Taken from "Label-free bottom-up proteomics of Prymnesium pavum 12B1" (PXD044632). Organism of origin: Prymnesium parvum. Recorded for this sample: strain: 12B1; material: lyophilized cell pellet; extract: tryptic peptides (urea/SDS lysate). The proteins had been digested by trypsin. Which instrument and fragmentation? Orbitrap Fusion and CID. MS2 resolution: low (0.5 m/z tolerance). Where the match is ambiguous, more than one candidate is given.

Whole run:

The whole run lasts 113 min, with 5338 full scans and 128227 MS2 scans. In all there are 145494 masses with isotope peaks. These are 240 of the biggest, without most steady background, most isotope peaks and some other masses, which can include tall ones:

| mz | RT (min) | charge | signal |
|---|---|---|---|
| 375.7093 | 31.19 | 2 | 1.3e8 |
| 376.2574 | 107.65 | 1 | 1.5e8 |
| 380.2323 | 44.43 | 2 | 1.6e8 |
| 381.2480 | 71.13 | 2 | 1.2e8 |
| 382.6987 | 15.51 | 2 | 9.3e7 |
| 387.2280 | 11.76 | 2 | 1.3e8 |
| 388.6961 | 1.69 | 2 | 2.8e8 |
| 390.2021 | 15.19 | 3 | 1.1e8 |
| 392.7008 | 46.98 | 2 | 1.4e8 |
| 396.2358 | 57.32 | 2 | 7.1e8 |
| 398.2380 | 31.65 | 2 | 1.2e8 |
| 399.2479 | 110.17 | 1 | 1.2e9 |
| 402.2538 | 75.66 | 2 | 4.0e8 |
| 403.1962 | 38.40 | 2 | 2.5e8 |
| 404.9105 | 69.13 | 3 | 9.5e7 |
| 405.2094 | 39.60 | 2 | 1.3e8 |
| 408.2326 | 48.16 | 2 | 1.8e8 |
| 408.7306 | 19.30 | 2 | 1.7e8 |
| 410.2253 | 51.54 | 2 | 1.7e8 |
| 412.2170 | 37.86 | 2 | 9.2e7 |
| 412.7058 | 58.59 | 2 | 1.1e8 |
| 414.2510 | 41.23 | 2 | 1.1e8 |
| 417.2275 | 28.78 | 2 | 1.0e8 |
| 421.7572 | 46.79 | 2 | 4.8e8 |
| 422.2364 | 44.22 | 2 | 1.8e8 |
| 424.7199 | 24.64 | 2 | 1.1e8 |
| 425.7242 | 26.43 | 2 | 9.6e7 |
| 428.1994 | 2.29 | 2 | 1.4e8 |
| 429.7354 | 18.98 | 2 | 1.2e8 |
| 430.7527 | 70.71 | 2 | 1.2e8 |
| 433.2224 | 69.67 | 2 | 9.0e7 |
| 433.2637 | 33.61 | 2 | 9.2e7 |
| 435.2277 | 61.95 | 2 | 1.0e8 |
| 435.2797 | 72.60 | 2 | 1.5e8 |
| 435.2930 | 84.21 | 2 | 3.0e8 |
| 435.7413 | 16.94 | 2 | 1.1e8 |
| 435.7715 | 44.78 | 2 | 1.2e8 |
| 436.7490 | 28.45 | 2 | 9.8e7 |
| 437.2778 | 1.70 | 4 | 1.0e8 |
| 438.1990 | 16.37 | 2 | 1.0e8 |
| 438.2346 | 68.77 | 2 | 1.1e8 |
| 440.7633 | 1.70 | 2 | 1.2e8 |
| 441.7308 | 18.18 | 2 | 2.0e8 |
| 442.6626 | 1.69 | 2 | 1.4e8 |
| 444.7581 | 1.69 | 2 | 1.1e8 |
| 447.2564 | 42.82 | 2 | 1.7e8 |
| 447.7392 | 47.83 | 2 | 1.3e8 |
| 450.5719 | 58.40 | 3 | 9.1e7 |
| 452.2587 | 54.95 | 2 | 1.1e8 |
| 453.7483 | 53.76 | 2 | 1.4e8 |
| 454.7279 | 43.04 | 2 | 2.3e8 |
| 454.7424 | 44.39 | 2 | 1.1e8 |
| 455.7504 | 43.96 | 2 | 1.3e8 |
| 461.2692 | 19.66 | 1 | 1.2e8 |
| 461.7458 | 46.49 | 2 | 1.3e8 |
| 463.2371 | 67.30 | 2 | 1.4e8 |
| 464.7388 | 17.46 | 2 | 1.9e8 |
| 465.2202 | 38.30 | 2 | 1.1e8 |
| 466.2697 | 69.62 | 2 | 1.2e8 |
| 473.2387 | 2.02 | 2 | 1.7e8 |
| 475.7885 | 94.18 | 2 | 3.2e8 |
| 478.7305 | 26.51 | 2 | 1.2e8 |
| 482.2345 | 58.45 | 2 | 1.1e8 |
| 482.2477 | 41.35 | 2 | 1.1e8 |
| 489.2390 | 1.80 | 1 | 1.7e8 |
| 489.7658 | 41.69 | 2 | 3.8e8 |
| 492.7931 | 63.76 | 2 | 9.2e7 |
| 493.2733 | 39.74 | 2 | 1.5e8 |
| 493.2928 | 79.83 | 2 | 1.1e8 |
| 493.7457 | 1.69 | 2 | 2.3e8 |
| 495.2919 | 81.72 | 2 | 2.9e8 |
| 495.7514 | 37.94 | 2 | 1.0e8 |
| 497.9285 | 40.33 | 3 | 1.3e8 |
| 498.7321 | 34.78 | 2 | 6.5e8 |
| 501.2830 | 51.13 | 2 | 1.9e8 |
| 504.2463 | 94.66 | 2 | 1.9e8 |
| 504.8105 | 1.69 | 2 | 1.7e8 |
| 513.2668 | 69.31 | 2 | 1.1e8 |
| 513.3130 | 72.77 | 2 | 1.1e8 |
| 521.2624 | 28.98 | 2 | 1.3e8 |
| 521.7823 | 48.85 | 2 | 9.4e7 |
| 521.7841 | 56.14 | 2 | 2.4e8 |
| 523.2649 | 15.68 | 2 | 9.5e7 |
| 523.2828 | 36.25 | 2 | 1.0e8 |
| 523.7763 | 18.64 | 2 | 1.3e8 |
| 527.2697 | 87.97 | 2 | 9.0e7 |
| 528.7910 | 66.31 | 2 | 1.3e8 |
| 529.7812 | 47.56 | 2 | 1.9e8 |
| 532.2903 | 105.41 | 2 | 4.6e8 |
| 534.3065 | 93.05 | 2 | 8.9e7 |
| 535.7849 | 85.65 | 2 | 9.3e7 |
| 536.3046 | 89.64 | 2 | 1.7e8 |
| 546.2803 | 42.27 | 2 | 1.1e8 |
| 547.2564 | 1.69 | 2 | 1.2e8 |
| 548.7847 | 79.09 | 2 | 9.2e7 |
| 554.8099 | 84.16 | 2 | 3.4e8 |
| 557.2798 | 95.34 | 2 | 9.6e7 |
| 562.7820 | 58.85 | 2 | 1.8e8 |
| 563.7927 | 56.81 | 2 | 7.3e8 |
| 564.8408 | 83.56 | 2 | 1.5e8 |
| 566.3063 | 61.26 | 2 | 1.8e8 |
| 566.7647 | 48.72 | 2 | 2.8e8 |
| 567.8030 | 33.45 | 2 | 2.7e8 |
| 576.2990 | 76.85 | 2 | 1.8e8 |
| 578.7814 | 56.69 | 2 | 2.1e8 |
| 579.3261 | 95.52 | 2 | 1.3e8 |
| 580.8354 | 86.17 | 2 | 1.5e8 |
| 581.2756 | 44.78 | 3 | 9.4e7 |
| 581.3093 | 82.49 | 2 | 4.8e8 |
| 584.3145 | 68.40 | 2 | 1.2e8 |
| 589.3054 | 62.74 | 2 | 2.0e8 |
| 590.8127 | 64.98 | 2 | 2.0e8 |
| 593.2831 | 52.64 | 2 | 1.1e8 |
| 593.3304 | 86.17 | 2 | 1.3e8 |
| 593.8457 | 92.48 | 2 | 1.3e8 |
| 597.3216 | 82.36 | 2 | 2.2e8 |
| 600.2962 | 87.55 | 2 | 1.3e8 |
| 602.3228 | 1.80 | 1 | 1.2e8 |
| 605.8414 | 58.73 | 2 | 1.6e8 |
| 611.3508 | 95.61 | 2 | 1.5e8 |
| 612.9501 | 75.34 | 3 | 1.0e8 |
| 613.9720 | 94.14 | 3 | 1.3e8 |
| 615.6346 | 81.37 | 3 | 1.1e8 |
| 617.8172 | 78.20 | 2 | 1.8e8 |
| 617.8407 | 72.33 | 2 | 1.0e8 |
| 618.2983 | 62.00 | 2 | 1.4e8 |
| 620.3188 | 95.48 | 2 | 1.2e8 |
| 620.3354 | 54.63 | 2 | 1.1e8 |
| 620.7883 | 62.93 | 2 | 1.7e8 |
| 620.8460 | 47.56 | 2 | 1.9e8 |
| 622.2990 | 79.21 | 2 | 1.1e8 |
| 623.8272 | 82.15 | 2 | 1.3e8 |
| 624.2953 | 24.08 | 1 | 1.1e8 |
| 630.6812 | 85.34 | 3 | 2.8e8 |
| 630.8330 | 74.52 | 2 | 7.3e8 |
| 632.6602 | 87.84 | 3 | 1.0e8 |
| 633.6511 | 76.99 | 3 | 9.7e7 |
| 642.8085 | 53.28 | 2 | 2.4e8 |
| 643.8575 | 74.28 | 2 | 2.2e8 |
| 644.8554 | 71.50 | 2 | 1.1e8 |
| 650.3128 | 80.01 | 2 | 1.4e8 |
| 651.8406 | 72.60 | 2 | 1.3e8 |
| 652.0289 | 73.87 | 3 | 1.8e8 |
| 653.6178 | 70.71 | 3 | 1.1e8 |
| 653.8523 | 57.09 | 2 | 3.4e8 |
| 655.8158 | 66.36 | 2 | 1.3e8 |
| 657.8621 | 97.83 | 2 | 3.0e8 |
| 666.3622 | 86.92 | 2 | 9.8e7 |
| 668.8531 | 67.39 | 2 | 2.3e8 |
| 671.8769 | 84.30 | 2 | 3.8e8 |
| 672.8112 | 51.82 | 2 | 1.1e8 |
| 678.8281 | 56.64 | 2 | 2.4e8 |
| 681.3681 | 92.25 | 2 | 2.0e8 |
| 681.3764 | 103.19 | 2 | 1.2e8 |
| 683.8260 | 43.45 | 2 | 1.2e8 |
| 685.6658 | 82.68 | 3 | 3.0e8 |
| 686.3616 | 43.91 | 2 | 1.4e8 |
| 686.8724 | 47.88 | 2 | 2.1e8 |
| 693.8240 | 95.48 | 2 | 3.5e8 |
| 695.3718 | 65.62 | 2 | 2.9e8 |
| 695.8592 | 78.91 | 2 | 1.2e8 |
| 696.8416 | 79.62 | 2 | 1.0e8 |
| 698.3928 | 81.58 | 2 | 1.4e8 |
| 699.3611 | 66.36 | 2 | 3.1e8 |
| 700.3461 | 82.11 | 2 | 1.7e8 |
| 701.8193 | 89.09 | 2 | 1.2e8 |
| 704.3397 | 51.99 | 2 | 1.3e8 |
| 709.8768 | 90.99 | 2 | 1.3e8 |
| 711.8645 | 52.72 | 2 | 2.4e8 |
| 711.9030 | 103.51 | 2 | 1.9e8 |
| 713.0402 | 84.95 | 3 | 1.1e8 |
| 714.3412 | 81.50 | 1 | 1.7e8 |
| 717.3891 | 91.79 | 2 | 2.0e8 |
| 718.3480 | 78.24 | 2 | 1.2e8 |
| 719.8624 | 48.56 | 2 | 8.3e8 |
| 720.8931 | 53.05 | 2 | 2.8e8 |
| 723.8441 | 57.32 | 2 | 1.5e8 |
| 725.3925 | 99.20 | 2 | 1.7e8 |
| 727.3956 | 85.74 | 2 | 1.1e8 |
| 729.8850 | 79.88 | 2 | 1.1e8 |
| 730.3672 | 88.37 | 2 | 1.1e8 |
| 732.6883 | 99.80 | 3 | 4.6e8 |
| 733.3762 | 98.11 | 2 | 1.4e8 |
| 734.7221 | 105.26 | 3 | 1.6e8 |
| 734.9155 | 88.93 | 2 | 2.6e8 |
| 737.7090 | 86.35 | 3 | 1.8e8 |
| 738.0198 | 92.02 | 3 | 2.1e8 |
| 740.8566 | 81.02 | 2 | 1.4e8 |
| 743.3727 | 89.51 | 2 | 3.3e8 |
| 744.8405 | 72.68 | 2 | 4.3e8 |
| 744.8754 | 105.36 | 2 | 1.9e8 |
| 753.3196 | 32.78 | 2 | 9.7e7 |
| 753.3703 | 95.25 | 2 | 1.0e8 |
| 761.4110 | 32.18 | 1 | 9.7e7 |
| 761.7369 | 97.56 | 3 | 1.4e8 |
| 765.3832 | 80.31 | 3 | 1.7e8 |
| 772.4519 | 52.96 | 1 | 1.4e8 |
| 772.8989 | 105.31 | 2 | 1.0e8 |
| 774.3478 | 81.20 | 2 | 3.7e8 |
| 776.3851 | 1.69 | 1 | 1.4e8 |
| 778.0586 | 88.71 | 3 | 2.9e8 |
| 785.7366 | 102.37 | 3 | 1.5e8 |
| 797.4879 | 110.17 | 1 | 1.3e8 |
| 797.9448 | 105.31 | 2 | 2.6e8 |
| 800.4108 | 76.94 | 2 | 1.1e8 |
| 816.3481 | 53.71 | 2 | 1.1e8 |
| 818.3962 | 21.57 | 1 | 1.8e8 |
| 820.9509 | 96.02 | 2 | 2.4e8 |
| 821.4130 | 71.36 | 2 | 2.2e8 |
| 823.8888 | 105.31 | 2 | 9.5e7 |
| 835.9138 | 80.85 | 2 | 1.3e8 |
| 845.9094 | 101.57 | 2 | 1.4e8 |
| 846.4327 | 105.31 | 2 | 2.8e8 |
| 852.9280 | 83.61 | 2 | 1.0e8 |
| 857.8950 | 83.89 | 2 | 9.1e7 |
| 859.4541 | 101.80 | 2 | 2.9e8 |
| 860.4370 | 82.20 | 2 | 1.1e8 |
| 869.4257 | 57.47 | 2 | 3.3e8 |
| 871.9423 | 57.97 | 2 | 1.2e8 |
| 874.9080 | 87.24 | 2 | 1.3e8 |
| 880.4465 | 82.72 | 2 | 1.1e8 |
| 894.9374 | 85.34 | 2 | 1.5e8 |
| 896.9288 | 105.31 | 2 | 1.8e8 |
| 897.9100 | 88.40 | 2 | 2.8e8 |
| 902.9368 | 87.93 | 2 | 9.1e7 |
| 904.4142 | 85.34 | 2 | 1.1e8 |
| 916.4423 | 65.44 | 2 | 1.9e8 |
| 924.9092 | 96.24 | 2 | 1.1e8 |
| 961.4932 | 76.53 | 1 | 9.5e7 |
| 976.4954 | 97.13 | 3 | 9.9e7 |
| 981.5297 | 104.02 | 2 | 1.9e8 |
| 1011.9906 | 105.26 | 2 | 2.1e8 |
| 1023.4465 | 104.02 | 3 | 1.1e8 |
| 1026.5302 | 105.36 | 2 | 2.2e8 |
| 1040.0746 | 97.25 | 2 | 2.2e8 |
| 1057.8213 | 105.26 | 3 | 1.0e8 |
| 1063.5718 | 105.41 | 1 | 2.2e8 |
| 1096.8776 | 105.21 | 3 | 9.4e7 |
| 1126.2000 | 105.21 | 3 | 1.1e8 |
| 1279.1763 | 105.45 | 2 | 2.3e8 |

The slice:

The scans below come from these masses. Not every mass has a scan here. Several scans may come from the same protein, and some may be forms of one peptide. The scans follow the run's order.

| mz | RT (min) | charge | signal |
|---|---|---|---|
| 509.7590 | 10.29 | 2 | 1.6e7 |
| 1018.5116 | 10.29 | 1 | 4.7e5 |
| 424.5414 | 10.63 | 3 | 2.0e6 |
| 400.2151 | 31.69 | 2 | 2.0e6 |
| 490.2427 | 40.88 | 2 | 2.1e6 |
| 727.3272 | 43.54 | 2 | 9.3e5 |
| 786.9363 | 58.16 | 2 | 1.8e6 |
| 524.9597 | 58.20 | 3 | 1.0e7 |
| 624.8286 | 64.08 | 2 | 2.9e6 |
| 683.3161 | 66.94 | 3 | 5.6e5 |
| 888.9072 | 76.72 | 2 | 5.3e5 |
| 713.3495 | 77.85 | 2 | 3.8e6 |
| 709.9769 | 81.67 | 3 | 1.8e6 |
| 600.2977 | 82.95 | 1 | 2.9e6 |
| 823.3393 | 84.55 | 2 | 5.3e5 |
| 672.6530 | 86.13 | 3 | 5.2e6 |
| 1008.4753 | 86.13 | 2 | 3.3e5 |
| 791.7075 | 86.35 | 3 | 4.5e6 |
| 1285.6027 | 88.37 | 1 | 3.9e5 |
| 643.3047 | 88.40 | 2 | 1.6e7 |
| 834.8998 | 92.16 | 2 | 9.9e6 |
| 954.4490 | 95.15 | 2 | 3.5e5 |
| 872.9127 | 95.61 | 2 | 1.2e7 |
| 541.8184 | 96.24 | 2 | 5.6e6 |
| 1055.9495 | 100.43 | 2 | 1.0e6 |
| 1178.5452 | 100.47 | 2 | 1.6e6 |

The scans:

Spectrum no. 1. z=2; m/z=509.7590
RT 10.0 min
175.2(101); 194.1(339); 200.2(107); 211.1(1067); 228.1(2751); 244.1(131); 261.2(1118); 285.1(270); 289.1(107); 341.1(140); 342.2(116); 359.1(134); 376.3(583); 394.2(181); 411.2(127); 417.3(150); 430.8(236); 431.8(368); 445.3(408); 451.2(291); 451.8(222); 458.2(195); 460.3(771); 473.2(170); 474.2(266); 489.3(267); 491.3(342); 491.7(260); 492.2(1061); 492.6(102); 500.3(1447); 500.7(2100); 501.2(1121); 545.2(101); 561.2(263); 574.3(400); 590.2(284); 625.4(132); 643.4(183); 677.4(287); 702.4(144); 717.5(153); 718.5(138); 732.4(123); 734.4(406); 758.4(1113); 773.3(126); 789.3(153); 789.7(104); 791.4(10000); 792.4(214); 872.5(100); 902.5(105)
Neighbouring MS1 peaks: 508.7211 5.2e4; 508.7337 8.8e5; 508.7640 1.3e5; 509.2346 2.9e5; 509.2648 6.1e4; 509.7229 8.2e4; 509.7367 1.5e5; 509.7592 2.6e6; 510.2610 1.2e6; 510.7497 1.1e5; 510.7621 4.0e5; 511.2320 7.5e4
Best candidate: VQGGSTIDNK
Estimated confidence: firm
Assignments:
211.1: b2-NH3
228.1: b2
261.2: y2
285.1: b3
376.3: y3
460.3: y9++
489.3: y4
500.7: precursor-H2O++
590.2: y5
677.4: y6
734.4: y7
758.4: b8
791.4: y8
792.4: y8 isotope

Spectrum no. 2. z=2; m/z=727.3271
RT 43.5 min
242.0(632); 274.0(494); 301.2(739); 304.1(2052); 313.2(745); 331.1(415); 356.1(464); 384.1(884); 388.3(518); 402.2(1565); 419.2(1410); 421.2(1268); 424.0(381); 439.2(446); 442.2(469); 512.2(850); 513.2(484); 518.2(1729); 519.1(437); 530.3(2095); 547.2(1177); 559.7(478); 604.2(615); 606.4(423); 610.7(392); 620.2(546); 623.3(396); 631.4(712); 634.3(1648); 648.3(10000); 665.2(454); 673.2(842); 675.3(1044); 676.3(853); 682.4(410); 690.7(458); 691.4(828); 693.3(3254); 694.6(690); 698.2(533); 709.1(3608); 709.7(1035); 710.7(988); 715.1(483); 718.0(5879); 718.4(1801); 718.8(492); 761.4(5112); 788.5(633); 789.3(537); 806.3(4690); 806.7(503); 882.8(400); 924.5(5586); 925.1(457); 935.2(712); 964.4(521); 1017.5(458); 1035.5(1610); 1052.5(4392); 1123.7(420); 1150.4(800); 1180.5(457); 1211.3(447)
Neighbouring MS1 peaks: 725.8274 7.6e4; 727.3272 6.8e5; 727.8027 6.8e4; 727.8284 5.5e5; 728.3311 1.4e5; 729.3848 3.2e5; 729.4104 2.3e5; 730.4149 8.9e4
Best candidate: ADSGAQYITQDER
Estimated confidence: firm
Assignments:
274.0: b3
304.1: y2
313.2: b4-H2O
331.1: b4
384.1: b5-H2O
402.2: b5
419.2: y3
512.2: b6-H2O
530.3: b6
547.2: y4
634.3: y11++
648.3: y5
675.3: b7-H2O
693.3: b7
718.0: precursor-H2O++
761.4: y6
788.5: b8-H2O
806.3: b8
924.5: y7
1017.5: b10-H2O
1035.5: b10
1052.5: y8
1123.7: y9
1150.4: b11
1180.5: y10

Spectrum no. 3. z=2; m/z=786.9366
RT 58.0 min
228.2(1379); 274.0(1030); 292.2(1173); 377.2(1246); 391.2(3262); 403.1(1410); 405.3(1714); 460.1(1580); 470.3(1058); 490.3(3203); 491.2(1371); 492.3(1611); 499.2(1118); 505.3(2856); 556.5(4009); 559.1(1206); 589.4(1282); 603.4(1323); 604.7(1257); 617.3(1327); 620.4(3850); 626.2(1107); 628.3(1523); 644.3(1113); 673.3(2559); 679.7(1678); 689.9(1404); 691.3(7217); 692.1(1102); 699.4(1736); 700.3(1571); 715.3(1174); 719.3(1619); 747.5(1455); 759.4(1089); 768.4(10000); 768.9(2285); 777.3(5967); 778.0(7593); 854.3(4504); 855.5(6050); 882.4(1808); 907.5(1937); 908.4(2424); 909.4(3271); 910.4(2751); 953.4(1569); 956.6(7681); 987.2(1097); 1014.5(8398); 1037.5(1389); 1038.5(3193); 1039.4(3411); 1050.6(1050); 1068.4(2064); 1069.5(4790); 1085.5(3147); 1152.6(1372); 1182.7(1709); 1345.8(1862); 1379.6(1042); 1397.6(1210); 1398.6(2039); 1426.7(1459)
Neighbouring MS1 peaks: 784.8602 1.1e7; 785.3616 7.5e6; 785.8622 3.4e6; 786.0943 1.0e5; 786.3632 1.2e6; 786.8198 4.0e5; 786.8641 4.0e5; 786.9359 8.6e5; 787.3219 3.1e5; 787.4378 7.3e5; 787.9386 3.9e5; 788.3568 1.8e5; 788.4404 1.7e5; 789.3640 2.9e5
Best candidate: VQYILTSPDGRPVK
Estimated confidence: firm
Assignments:
228.2: b2
391.2: b3
499.2: y4
556.5: y5
589.4: a5
617.3: b5
673.3: y12++
768.4: y7
778.0: precursor-H2O++
855.5: y8
956.6: y9
1069.5: y10
1182.7: y11
1345.8: y12
1426.7: b13

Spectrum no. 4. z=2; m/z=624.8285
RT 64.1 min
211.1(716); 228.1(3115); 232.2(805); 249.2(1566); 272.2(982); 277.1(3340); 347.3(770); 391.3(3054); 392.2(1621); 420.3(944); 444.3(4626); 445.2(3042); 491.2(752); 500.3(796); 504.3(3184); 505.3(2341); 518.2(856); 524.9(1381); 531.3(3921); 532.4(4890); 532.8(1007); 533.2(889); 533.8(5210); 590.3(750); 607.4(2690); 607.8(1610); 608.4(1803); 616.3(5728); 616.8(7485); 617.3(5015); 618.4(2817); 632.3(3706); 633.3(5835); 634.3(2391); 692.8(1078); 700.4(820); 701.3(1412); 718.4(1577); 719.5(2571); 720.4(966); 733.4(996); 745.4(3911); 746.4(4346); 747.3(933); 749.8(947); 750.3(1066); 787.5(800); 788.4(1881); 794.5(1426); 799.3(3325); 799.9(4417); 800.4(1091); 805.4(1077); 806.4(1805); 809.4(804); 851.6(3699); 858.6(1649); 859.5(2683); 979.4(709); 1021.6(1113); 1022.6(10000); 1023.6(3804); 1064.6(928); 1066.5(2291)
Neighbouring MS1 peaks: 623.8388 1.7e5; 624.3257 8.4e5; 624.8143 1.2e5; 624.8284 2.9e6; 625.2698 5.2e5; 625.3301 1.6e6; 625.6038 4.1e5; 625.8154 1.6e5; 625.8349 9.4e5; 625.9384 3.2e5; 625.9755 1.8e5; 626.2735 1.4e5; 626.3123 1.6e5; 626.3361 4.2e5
Against scan 3, this peptide measures about 324.22 Da lighter. The peaks in common include that scan's b2 and b3. Moved by the same mass: that scan's y5 to 232.2 (y2 here), y7 to 444.3 (y4 here), y8 to 531.3 (y5 here), y9 to 632.3 (y6 here), y10 to 745.4 (y7 here).
Best candidate: VQYILTSPDGR
Estimated confidence: firm
Assignments:
211.1: b2-NH3
228.1: b2
232.2: y2
347.3: y3
391.3: b3
444.3: y4
504.3: b4
531.3: y5
616.8: precursor-NH3++
632.3: y6
700.4: b6-H2O
701.3: b6-NH3
718.4: b6
745.4: y7
787.5: b7-H2O
788.4: b7-NH3
805.4: b7
858.6: y8
1021.6: y9

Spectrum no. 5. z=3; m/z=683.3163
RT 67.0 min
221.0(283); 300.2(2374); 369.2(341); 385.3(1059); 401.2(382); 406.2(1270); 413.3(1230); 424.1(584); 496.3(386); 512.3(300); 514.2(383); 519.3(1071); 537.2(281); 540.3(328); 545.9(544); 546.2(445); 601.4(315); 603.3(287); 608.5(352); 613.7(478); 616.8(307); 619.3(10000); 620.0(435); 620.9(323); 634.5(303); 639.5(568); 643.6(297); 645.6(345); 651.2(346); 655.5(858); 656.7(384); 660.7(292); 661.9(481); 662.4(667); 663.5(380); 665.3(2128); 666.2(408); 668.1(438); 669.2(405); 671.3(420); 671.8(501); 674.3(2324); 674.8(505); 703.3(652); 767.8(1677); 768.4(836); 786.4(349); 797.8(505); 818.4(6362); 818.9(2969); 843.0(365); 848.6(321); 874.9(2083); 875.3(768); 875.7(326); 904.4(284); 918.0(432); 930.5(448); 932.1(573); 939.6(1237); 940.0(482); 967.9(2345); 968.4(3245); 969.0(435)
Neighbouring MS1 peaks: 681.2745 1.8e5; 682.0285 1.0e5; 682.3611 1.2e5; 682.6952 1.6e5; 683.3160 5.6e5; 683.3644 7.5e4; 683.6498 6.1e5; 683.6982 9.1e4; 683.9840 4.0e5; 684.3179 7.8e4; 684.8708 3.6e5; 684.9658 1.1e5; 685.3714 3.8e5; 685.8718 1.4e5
Best candidate: IGEITENM(ox)FYTAPM(ox)KDR
Estimated confidence: firm
Assignments:
300.2: b3
385.3: a4
413.3: b4
496.3: b5-H2O
514.2: b5
662.4: y5
663.5: y5 isotope
703.3: y11++
767.8: y12++
818.4: y13++
874.9: y14++
904.4: b8
939.6: y15++
968.4: y16++

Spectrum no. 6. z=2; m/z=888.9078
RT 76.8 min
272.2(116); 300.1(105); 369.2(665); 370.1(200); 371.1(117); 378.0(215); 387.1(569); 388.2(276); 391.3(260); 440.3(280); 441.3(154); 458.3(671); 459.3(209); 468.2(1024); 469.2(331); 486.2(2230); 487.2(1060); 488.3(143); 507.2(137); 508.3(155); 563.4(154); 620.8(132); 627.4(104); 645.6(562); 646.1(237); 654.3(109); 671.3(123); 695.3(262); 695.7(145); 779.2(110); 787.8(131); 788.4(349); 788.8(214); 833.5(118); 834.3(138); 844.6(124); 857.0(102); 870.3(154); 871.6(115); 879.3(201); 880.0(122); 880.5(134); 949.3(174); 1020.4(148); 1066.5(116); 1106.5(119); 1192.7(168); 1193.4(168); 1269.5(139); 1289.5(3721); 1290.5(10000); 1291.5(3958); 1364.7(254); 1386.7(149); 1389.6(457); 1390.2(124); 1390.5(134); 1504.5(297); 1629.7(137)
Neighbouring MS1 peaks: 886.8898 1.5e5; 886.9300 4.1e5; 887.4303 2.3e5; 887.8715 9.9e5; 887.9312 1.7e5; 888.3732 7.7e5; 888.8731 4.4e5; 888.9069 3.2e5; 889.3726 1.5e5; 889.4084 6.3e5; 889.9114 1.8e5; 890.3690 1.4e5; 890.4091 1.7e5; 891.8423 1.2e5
Best candidate: IGEITENM(ox)FYTAPM(ox)K
Estimated confidence: good
Assignments:
391.3: y3
486.2: a5
1364.7: y11

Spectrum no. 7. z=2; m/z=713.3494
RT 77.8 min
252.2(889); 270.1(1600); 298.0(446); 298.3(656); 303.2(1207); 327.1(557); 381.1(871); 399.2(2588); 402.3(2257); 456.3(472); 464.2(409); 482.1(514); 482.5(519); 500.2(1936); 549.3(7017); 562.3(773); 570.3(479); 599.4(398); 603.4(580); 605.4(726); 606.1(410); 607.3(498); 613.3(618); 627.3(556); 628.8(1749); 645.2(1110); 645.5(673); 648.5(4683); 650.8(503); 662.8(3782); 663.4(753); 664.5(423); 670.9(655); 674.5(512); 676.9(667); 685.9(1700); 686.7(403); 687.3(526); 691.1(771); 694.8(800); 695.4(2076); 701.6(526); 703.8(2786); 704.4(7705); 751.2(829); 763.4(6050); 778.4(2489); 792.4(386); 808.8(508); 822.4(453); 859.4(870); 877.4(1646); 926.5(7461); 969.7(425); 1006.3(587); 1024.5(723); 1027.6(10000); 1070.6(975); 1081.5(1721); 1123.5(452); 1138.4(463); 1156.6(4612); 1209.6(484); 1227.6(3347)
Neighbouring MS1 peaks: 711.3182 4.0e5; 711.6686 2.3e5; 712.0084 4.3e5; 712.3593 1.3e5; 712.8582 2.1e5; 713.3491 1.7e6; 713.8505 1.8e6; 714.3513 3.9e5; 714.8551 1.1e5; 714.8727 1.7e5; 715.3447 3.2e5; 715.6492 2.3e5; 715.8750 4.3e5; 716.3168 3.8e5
Best candidate: TPAETYDVFVQR
Estimated confidence: firm
Assignments:
252.2: b3-H2O
270.1: b3
303.2: y2
381.1: b4-H2O
399.2: b4
402.3: y3
500.2: b5
549.3: y4
648.5: y5
662.8: y11++
663.4: b6
664.5: b6 isotope
704.4: precursor-H2O++
763.4: y6
778.4: b7
859.4: b8-H2O
877.4: b8
926.5: y7
1024.5: b9
1027.6: y8
1123.5: b10
1156.6: y9
1209.6: y10-H2O
1227.6: y10

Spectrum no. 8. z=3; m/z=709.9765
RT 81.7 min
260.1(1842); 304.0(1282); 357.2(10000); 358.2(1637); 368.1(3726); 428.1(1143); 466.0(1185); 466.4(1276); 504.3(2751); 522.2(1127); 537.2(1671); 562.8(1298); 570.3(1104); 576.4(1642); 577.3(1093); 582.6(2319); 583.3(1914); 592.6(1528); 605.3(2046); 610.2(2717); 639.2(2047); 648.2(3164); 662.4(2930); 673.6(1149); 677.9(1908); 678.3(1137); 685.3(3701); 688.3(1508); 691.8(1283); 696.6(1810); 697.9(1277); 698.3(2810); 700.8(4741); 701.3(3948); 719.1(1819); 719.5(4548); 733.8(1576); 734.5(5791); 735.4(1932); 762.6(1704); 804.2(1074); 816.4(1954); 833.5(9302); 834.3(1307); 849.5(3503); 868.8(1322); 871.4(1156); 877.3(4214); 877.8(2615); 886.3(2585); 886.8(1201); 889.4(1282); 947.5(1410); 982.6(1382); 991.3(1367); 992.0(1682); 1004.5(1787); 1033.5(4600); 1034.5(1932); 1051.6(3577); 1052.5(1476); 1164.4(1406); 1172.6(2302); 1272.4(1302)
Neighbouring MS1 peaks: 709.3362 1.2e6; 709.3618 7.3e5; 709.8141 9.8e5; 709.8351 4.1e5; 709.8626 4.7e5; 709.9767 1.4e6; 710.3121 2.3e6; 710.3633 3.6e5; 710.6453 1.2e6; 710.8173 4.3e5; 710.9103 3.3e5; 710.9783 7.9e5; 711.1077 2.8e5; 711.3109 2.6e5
Best candidate: C(cam)VHELSYDC(cam)MNGGTFPLK
Estimated confidence: firm
Assignments:
260.1: b2 or y2
357.2: y3
358.2: y3 isotope
504.3: y4
562.8: y10++
582.6: b9++
605.3: y5
639.2: b5 or b10-H2O++
648.2: b10++
662.4: y6
698.3: a6
719.5: y7
733.8: b12++
762.6: b13++
816.4: y8-NH3
833.5: y8
834.3: y8 isotope
871.4: b7-H2O
877.3: b15-H2O++
886.3: b15++
889.4: b7
947.5: y9-NH3
982.6: b17-H2O++
991.3: b17++
1004.5: b8
1164.4: b9

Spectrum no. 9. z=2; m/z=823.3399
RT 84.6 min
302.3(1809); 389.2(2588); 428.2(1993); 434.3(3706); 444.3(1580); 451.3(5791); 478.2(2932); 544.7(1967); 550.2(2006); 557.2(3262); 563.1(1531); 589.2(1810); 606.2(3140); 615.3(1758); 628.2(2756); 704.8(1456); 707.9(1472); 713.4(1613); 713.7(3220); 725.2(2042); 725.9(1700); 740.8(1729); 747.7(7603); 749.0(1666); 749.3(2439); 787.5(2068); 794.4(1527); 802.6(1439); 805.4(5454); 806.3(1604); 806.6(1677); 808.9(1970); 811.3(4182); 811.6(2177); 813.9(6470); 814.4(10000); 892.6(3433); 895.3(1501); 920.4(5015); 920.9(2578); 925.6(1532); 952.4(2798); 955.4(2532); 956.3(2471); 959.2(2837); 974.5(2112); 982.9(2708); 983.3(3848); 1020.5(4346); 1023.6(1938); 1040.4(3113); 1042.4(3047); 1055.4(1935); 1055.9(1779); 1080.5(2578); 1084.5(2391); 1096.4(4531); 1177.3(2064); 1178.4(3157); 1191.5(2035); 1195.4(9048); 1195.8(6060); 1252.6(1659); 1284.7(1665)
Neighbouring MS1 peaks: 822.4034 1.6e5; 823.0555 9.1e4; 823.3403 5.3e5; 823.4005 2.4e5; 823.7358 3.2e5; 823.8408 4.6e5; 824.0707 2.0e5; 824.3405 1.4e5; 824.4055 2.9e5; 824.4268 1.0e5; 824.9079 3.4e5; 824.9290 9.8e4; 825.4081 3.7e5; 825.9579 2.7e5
Best candidate: EYNAQDDM(ox)IVGGNGF
Estimated confidence: firm
Assignments:
389.2: b3-H2O
451.3: y5
478.2: b4
550.2: y6
589.2: b5-NH3
606.2: b5
814.4: precursor-H2O++
983.3: b8
1040.4: y10
1096.4: b9
1178.4: b10-NH3
1195.4: b10
1252.6: b11

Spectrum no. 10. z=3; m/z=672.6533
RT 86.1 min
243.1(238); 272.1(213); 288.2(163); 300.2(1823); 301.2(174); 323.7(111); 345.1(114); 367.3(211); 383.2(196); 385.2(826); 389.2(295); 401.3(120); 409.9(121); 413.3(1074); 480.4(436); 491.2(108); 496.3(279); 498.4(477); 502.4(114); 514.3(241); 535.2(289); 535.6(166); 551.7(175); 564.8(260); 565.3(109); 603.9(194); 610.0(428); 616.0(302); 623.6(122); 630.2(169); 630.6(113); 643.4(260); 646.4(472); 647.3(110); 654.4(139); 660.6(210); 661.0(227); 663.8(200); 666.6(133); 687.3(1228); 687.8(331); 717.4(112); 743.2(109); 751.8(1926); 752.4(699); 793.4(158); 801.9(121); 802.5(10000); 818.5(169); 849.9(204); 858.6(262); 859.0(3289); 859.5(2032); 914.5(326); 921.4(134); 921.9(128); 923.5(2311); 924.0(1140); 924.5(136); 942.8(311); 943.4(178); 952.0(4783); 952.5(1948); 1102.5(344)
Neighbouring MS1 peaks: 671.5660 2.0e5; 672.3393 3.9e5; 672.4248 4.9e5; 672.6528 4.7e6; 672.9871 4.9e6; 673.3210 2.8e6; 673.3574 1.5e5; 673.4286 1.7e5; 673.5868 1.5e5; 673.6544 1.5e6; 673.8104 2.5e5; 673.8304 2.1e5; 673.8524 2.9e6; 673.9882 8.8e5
Compared with scan 5, the neutral mass is about 31.99 Da lighter. The peaks in common include scan 5's b3, b4 and b5. Shifted by that mass, divided by the ion's charge: scan 5's y11++ to 687.3, y12++ to 751.8, y13++ to 802.5, y14++ to 859.0, y15++ to 923.5.
Best candidate: IGEITENMFYTAPMKDR
Estimated confidence: firm
Assignments:
300.2: b3
385.2: a4
413.3: b4
496.3: b5-H2O
514.3: b5
564.8: y9++
643.4: b6
646.4: y5
647.3: y5 isotope
687.3: y11++
751.8: y12++
802.5: y13++
849.9: y14-H2O++
859.0: y14++
914.5: y15-H2O++
923.5: y15++
952.0: y16++

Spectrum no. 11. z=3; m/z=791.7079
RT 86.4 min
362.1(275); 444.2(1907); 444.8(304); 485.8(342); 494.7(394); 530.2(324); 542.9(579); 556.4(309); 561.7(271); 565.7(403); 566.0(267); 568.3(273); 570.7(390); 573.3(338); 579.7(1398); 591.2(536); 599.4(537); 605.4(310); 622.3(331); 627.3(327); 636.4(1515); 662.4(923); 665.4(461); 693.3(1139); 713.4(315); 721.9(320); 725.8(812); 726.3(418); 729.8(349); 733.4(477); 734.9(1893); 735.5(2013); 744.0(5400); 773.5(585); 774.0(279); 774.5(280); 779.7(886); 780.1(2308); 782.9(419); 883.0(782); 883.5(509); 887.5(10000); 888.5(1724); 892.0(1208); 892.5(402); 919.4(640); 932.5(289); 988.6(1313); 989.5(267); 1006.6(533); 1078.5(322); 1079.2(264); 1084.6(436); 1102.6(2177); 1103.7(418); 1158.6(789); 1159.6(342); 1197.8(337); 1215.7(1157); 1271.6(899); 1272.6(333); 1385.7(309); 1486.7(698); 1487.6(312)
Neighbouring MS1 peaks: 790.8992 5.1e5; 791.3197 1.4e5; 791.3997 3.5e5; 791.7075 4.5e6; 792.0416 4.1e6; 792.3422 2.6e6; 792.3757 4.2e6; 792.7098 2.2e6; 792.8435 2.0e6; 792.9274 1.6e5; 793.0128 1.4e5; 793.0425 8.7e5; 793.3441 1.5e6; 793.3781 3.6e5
Best candidate: C(cam)GGSTQPYHAVINTPGAGWMIR
Estimated confidence: firm
Assignments:
362.1: b4
444.2: y8++
530.2: b10++
573.3: b6-H2O
579.7: b11++
591.2: b6
599.4: y11-H2O++
605.4: y4
636.4: b12++
662.4: y5
693.3: b13++ or y13++
733.4: y6
734.9: b14-H2O++
744.0: b14++
773.5: y7-NH3
887.5: y8
888.5: y8 isotope
892.0: y16++
988.6: y9
989.5: y9 isotope
1006.6: y18++
1084.6: y10-H2O
1102.6: y10
1103.7: y10 isotope
1158.6: b11
1159.6: b11 isotope
1215.7: y11
1271.6: b12
1272.6: b12 isotope
1385.7: b13
1486.7: b14
1487.6: b14 isotope

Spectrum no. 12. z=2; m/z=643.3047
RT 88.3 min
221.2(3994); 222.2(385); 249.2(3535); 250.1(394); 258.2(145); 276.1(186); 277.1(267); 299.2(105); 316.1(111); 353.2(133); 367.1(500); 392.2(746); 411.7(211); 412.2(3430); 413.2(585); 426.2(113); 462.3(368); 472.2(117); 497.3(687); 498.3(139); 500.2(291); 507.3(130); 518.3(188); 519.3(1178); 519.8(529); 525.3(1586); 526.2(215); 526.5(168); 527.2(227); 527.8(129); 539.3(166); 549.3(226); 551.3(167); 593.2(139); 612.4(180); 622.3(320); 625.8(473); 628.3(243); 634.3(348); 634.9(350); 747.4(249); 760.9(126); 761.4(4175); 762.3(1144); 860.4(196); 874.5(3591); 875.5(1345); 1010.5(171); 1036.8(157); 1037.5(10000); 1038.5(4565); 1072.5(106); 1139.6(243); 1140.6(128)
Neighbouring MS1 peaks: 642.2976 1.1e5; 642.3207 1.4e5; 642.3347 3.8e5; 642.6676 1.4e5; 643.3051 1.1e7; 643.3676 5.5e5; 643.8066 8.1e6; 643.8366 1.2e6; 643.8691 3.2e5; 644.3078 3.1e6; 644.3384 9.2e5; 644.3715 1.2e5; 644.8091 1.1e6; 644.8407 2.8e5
Best candidate: TFYIDPSWEK
Estimated confidence: firm
Assignments:
221.2: a2
249.2: b2
412.2: b3
413.2: b3 isotope
462.3: y3
497.3: a4
519.3: y8++
525.3: b4
526.2: b4 isotope
549.3: y4
622.3: b5-H2O
628.3: y5-H2O
634.3: precursor-H2O++
761.4: y6
762.3: y6 isotope
874.5: y7
875.5: y7 isotope
1010.5: b8
1037.5: y8
1038.5: y8 isotope
1139.6: b9
1140.6: b9 isotope

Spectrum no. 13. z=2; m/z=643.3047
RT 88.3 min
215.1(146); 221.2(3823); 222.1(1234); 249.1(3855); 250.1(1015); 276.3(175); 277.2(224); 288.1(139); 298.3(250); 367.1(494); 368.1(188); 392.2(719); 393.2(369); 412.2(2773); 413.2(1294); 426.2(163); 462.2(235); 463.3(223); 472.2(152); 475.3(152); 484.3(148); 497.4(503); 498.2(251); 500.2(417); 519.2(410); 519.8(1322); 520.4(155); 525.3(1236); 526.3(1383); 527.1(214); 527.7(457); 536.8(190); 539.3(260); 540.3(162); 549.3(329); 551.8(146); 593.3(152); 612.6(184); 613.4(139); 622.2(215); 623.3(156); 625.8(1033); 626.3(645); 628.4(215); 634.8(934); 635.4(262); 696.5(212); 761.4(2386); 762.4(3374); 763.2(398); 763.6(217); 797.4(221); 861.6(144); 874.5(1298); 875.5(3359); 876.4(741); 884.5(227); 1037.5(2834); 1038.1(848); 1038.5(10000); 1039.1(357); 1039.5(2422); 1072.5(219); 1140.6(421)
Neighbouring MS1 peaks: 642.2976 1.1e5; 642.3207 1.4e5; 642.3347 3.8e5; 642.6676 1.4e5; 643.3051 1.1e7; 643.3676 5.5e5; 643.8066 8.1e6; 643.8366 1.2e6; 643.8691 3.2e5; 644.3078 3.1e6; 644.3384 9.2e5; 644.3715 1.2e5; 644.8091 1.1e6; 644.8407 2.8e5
Same precursor as scan 12 and at about the same time. Shared peaks include that scan's b3, b4, y3, y4, y6, y7, y8 and y8++.
Best candidate: TFYIDPSWEK
Estimated confidence: firm
Assignments:
221.2: a2
249.1: b2
412.2: b3
462.2: y3
497.4: a4
519.2: y8++
525.3: b4
549.3: y4
622.2: b5-H2O
628.4: y5-H2O
761.4: y6
874.5: y7
1037.5: y8

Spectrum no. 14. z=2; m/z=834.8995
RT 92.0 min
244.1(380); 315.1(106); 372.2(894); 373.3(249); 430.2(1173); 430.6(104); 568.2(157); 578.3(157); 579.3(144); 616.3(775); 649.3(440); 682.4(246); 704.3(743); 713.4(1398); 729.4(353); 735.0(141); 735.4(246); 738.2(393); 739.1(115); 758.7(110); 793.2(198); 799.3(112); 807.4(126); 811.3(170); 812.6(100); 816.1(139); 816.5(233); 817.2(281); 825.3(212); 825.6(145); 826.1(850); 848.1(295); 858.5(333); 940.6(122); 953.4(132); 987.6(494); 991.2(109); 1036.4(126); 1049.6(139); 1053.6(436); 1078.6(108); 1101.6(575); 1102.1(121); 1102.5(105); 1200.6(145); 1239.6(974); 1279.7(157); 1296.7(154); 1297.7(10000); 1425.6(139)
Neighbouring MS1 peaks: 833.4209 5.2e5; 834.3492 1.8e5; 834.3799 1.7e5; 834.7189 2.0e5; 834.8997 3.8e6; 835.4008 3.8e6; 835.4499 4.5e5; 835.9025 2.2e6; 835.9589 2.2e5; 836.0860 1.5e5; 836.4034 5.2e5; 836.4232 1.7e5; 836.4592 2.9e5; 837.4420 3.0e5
Best candidate: GWQPVNEELWGPEK
Estimated confidence: firm
Assignments:
244.1: b2
372.2: b3
373.3: y3
430.2: y4
616.3: y5
649.3: y11++
682.4: b6
704.3: y12-H2O++
713.4: y12++
729.4: y6
826.1: precursor-H2O++
858.5: y7
987.6: y8
1053.6: b9
1101.6: y9
1239.6: b10
1296.7: b11
1297.7: y11

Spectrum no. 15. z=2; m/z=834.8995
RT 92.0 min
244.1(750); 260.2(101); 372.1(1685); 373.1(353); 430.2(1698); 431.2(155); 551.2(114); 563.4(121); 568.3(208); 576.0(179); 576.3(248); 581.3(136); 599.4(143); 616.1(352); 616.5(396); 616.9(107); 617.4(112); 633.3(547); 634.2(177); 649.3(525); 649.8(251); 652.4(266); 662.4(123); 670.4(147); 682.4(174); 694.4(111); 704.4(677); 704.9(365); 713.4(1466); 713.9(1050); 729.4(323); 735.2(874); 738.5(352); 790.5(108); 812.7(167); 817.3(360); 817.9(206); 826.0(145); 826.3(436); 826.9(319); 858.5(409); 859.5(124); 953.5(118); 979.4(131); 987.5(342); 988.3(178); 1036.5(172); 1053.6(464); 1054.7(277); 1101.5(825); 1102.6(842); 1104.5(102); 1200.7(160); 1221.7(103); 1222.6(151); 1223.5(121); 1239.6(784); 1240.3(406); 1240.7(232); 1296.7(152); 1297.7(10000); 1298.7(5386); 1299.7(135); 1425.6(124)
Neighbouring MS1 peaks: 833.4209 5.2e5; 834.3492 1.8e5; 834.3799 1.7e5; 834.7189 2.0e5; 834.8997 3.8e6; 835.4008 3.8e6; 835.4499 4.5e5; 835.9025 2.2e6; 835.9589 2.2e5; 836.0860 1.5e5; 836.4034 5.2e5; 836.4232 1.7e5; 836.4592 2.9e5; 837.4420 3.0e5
Same precursor as scan 14 and at about the same time. The peaks in common include that scan's y5, y6, y7, y8, y9, y11, y11++ and y12++.
Best candidate: GWQPVNEELWGPEK
Estimated confidence: firm
Assignments:
244.1: b2
372.1: b3
373.1: b3 isotope
430.2: y4
431.2: y4 isotope
568.3: b5
616.5: y5
649.3: y11++
704.4: y12-H2O++
713.4: y12++
729.4: y6
858.5: y7
859.5: y7 isotope
987.5: y8
988.3: y8 isotope
1053.6: b9
1054.7: b9 isotope
1101.5: y9
1239.6: b10
1297.7: y11
1298.7: y11 isotope

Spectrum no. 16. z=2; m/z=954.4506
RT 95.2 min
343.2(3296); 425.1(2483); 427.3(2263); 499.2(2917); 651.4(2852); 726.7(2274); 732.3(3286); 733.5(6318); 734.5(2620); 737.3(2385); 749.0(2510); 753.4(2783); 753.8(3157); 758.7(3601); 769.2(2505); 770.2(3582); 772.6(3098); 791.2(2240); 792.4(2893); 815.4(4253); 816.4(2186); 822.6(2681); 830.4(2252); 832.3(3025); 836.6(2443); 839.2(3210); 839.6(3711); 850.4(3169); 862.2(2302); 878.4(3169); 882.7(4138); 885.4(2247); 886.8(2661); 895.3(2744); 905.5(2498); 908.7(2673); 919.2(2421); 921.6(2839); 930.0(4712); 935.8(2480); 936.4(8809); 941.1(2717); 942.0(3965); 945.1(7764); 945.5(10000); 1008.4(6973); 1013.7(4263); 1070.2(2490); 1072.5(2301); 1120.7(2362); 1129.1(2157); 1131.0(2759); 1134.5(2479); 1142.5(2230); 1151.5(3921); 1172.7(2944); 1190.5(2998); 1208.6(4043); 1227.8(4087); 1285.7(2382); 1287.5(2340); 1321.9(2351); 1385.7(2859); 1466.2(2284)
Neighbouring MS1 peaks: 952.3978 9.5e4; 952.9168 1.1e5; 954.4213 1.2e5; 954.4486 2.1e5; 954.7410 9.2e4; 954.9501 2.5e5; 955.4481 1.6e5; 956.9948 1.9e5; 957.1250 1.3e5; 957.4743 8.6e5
Best candidate: DENVEISLLDEQYNAR
Estimated confidence: good
Assignments:
651.4: y5
769.2: b7-H2O
832.3: y14++
895.3: y7
945.5: precursor-H2O++
1008.4: y8
1013.7: b9
1190.5: y10-H2O
1208.6: y10
1321.9: y11
1385.7: b12

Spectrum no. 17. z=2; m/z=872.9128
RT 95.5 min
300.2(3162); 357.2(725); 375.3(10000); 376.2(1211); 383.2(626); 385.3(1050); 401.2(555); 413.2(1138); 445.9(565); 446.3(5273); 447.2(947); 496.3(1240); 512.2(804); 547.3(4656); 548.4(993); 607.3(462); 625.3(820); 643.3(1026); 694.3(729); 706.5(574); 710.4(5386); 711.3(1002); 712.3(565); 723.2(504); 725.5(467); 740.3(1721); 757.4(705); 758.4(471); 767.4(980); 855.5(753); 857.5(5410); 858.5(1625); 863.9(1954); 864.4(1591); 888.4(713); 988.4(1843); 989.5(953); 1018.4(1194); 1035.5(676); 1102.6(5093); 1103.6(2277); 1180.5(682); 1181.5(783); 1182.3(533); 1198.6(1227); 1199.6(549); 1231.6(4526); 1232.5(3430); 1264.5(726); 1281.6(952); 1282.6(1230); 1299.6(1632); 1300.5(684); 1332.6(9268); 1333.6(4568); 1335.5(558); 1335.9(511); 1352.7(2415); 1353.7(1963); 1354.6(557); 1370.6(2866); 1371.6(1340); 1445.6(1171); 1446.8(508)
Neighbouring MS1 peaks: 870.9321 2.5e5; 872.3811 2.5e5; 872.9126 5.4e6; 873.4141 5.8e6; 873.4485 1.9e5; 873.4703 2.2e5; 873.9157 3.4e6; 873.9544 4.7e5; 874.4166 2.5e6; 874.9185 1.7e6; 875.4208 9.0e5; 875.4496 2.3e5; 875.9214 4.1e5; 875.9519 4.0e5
Against scan 10, the neutral mass is about 271.13 Da lighter. The peaks in common include scan 10's b3, b4 and b6. Shifted by that mass: that scan's y5 to 375.3 (y3 here).
Best candidate: IGEITENMFYTAPMK
Estimated confidence: firm
Assignments:
300.2: b3
357.2: y3-H2O
375.3: y3
376.2: y3 isotope
385.3: a4
413.2: b4
446.3: y4
447.2: y4 isotope
496.3: b5-H2O
547.3: y5
548.4: y5 isotope
607.3: y10-H2O++
625.3: b6-H2O
643.3: b6
710.4: y6
711.3: y6 isotope
740.3: b7-NH3
757.4: b7
857.5: y7
858.5: y7 isotope
863.9: precursor-H2O++
888.4: b8
988.4: y8
989.5: y8 isotope
1018.4: b9-NH3
1035.5: b9
1102.6: y9
1103.6: y9 isotope
1180.5: b10-H2O
1181.5: b10-NH3
1182.3: b10-NH3 isotope
1198.6: b10
1199.6: b10 isotope
1231.6: y10
1232.5: y10 isotope
1281.6: b11-H2O
1282.6: b11-NH3
1299.6: b11
1300.5: b11 isotope
1332.6: y11
1333.6: y11 isotope
1352.7: b12-H2O
1370.6: b12
1371.6: b12 isotope
1445.6: y12
1446.8: y12 isotope

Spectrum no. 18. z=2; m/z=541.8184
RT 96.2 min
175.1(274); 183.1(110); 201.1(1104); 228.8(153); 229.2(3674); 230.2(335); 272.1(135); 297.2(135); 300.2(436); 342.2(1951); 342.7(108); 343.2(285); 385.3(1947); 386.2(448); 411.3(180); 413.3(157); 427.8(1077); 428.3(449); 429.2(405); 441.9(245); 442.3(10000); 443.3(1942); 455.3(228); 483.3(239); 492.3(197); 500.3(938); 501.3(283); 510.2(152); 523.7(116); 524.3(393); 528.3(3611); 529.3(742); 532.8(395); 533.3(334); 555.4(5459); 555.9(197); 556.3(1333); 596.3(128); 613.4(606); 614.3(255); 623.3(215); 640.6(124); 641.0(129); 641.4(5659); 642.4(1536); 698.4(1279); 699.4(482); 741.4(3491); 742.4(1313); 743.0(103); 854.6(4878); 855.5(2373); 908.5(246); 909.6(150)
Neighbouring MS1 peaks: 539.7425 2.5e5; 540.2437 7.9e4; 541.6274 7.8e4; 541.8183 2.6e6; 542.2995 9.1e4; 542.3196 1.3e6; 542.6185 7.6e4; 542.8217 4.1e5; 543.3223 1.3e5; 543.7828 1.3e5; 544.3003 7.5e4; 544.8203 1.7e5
Best candidate: VELWIGPIR
Estimated confidence: firm
Assignments:
175.1: y1
201.1: a2
229.2: b2
342.2: b3
385.3: y3
386.2: y3 isotope
427.8: y7++
442.3: y4
443.3: y4 isotope
483.3: y8-H2O++
500.3: a4
528.3: b4
529.3: b4 isotope
532.8: precursor-H2O++
555.4: y5
613.4: a5
623.3: b5-H2O
641.4: b5
642.4: b5 isotope
698.4: b6
699.4: b6 isotope
741.4: y6
742.4: y6 isotope
854.6: y7
855.5: y7 isotope
908.5: b8
909.6: b8 isotope

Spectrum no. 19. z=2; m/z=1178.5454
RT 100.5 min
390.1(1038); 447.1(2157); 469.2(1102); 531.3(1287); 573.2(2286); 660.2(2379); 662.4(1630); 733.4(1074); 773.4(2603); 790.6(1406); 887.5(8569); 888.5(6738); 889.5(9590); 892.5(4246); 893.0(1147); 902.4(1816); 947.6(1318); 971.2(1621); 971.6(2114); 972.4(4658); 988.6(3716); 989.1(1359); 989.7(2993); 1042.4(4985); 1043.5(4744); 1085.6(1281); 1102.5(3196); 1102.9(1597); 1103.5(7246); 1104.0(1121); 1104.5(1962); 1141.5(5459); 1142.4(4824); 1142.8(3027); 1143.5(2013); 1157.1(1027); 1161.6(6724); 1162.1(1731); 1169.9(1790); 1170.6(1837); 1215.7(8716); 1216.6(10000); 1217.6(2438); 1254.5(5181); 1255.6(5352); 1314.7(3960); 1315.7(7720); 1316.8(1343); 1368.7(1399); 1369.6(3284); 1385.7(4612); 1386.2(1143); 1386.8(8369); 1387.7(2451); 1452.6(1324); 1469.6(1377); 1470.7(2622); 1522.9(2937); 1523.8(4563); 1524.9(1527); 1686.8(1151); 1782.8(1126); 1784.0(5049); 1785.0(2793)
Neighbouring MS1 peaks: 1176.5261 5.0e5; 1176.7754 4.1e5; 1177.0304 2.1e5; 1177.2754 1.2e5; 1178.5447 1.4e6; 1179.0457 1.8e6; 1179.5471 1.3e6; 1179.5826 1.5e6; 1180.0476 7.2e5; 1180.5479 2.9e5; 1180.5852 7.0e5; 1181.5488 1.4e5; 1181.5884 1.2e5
Relative to scan 11, this peptide measures about 17.03 Da lighter. Shared peaks include that scan's y5, y6, y8, y9, y10, y11 and y16++. Moved by the same mass: scan 11's b11 to 1141.5, b12 to 1254.5, b14 to 1469.6.
Best candidate: C(pyrocam)GGSTQPYHAVINTPGAGWMIR
Estimated confidence: fair
Assignments:
662.4: y5
733.4: y6
773.4: y7-NH3
887.5: y8
892.5: y16++
988.6: y9
1042.4: b10
1085.6: y10-NH3
1102.5: y10
1141.5: b11
1142.4: b11 isotope
1215.7: y11
1254.5: b12
1314.7: y12
1368.7: y13-NH3
1385.7: y13
1452.6: b14-NH3
1469.6: b14
1522.9: y14
1782.8: y16

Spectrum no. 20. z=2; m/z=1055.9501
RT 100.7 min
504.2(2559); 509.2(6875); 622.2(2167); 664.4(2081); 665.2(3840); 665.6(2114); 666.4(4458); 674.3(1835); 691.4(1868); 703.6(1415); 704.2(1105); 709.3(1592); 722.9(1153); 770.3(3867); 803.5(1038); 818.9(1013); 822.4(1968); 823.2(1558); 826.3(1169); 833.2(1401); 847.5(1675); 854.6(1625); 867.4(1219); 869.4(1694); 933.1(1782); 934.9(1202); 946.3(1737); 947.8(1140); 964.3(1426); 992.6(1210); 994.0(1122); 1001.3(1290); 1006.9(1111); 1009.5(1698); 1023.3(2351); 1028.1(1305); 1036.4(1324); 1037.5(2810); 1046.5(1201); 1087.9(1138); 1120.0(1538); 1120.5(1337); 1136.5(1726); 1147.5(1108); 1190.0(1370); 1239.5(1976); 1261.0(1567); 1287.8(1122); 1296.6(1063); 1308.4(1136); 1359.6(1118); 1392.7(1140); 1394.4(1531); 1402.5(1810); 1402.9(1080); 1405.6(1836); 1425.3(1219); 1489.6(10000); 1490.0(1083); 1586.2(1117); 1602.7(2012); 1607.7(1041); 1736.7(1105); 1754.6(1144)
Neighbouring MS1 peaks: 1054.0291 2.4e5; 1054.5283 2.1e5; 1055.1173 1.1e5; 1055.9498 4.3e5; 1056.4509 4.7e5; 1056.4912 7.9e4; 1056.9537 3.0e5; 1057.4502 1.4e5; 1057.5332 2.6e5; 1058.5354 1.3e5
Best candidate: C(pyrocam)VHELSYDC(cam)MNGGTFPLK
Estimated confidence: fair
Assignments:
504.2: y4
509.2: b4
622.2: b5
709.3: b6
934.9: y16++
1147.5: b9
1239.5: y11
1402.5: y12
1489.6: y13
1602.7: y14
1736.7: b15-H2O
1754.6: b15

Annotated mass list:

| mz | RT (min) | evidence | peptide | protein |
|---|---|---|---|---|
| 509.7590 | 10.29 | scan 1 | VQGGSTIDNK | Uncharacterized protein (A0AB34JZH5) |
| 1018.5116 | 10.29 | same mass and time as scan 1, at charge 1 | VQGGSTIDNK | Uncharacterized protein (A0AB34JZH5) |
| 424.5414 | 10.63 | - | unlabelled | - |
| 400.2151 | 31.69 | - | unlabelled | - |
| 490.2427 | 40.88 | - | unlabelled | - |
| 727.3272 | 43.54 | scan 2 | ADSGAQYITQDER | Amine oxidase domain-containing protein (A0AB34JMX2) |
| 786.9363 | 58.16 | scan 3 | VQYILTSPDGRPVK | Uncharacterized protein (A0AB34JZH5) |
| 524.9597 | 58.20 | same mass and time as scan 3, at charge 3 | VQYILTSPDGRPVK | Uncharacterized protein (A0AB34JZH5) |
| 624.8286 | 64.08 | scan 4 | VQYILTSPDGR | Uncharacterized protein (A0AB34JZH5) |
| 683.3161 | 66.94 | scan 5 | IGEITENM(ox)FYTAPM(ox)KDR | Uncharacterized protein (A0AB34JZH5) |
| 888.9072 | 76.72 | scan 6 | IGEITENM(ox)FYTAPM(ox)K | Uncharacterized protein (A0AB34JZH5) |
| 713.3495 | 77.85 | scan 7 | TPAETYDVFVQR | Formate/nitrite transporter (A0AB34IWS4) |
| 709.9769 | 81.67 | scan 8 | C(cam)VHELSYDC(cam)MNGGTFPLK | Uncharacterized protein (A0AB34JZH5) |
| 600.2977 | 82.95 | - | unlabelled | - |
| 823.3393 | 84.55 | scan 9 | EYNAQDDM(ox)IVGGNGF | Uncharacterized protein (A0AB34JZH5) |
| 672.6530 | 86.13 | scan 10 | IGEITENMFYTAPMKDR | Uncharacterized protein (A0AB34JZH5) |
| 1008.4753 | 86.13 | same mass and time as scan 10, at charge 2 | IGEITENMFYTAPMKDR | Uncharacterized protein (A0AB34JZH5) |
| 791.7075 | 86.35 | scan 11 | C(cam)GGSTQPYHAVINTPGAGWMIR | Uncharacterized protein (A0AB34JZH5) |
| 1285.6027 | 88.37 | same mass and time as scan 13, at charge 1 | TFYIDPSWEK | Uncharacterized protein (A0AB34JZH5) |
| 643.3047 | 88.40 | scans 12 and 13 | TFYIDPSWEK | Uncharacterized protein (A0AB34JZH5) |
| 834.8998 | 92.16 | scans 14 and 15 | GWQPVNEELWGPEK | Uncharacterized protein (A0AB34JZH5) |
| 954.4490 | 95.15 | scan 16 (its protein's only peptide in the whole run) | DENVEISLLDEQYNAR | Costars domain-containing protein (A0AB34J1E7) (rests on one peptide) |
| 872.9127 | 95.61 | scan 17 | IGEITENMFYTAPMK | Uncharacterized protein (A0AB34JZH5) |
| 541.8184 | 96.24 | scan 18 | VELWIGPIR | Uncharacterized protein (A0AB34JZH5) |
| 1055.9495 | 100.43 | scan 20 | C(pyrocam)VHELSYDC(cam)MNGGTFPLK (uncertain) | Uncharacterized protein (A0AB34JZH5), if the peptide is right |
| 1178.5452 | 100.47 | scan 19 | C(pyrocam)GGSTQPYHAVINTPGAGWMIR (uncertain) | Uncharacterized protein (A0AB34JZH5), if the peptide is right |

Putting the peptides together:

- Scans 1, 3, 4, 5, 6, 8, 9, 10, 11, 12, 13, 14, 15, 17 and 18: 11 peptides of Uncharacterized protein (AB1Y20_020492, A0AB34JZH5). These scans cover residues 79-92, 116-129, 132-158, 197-223, 229-238, 274-295 and 319-333 of its 333 residues. Scans 19 and 20 may belong here too.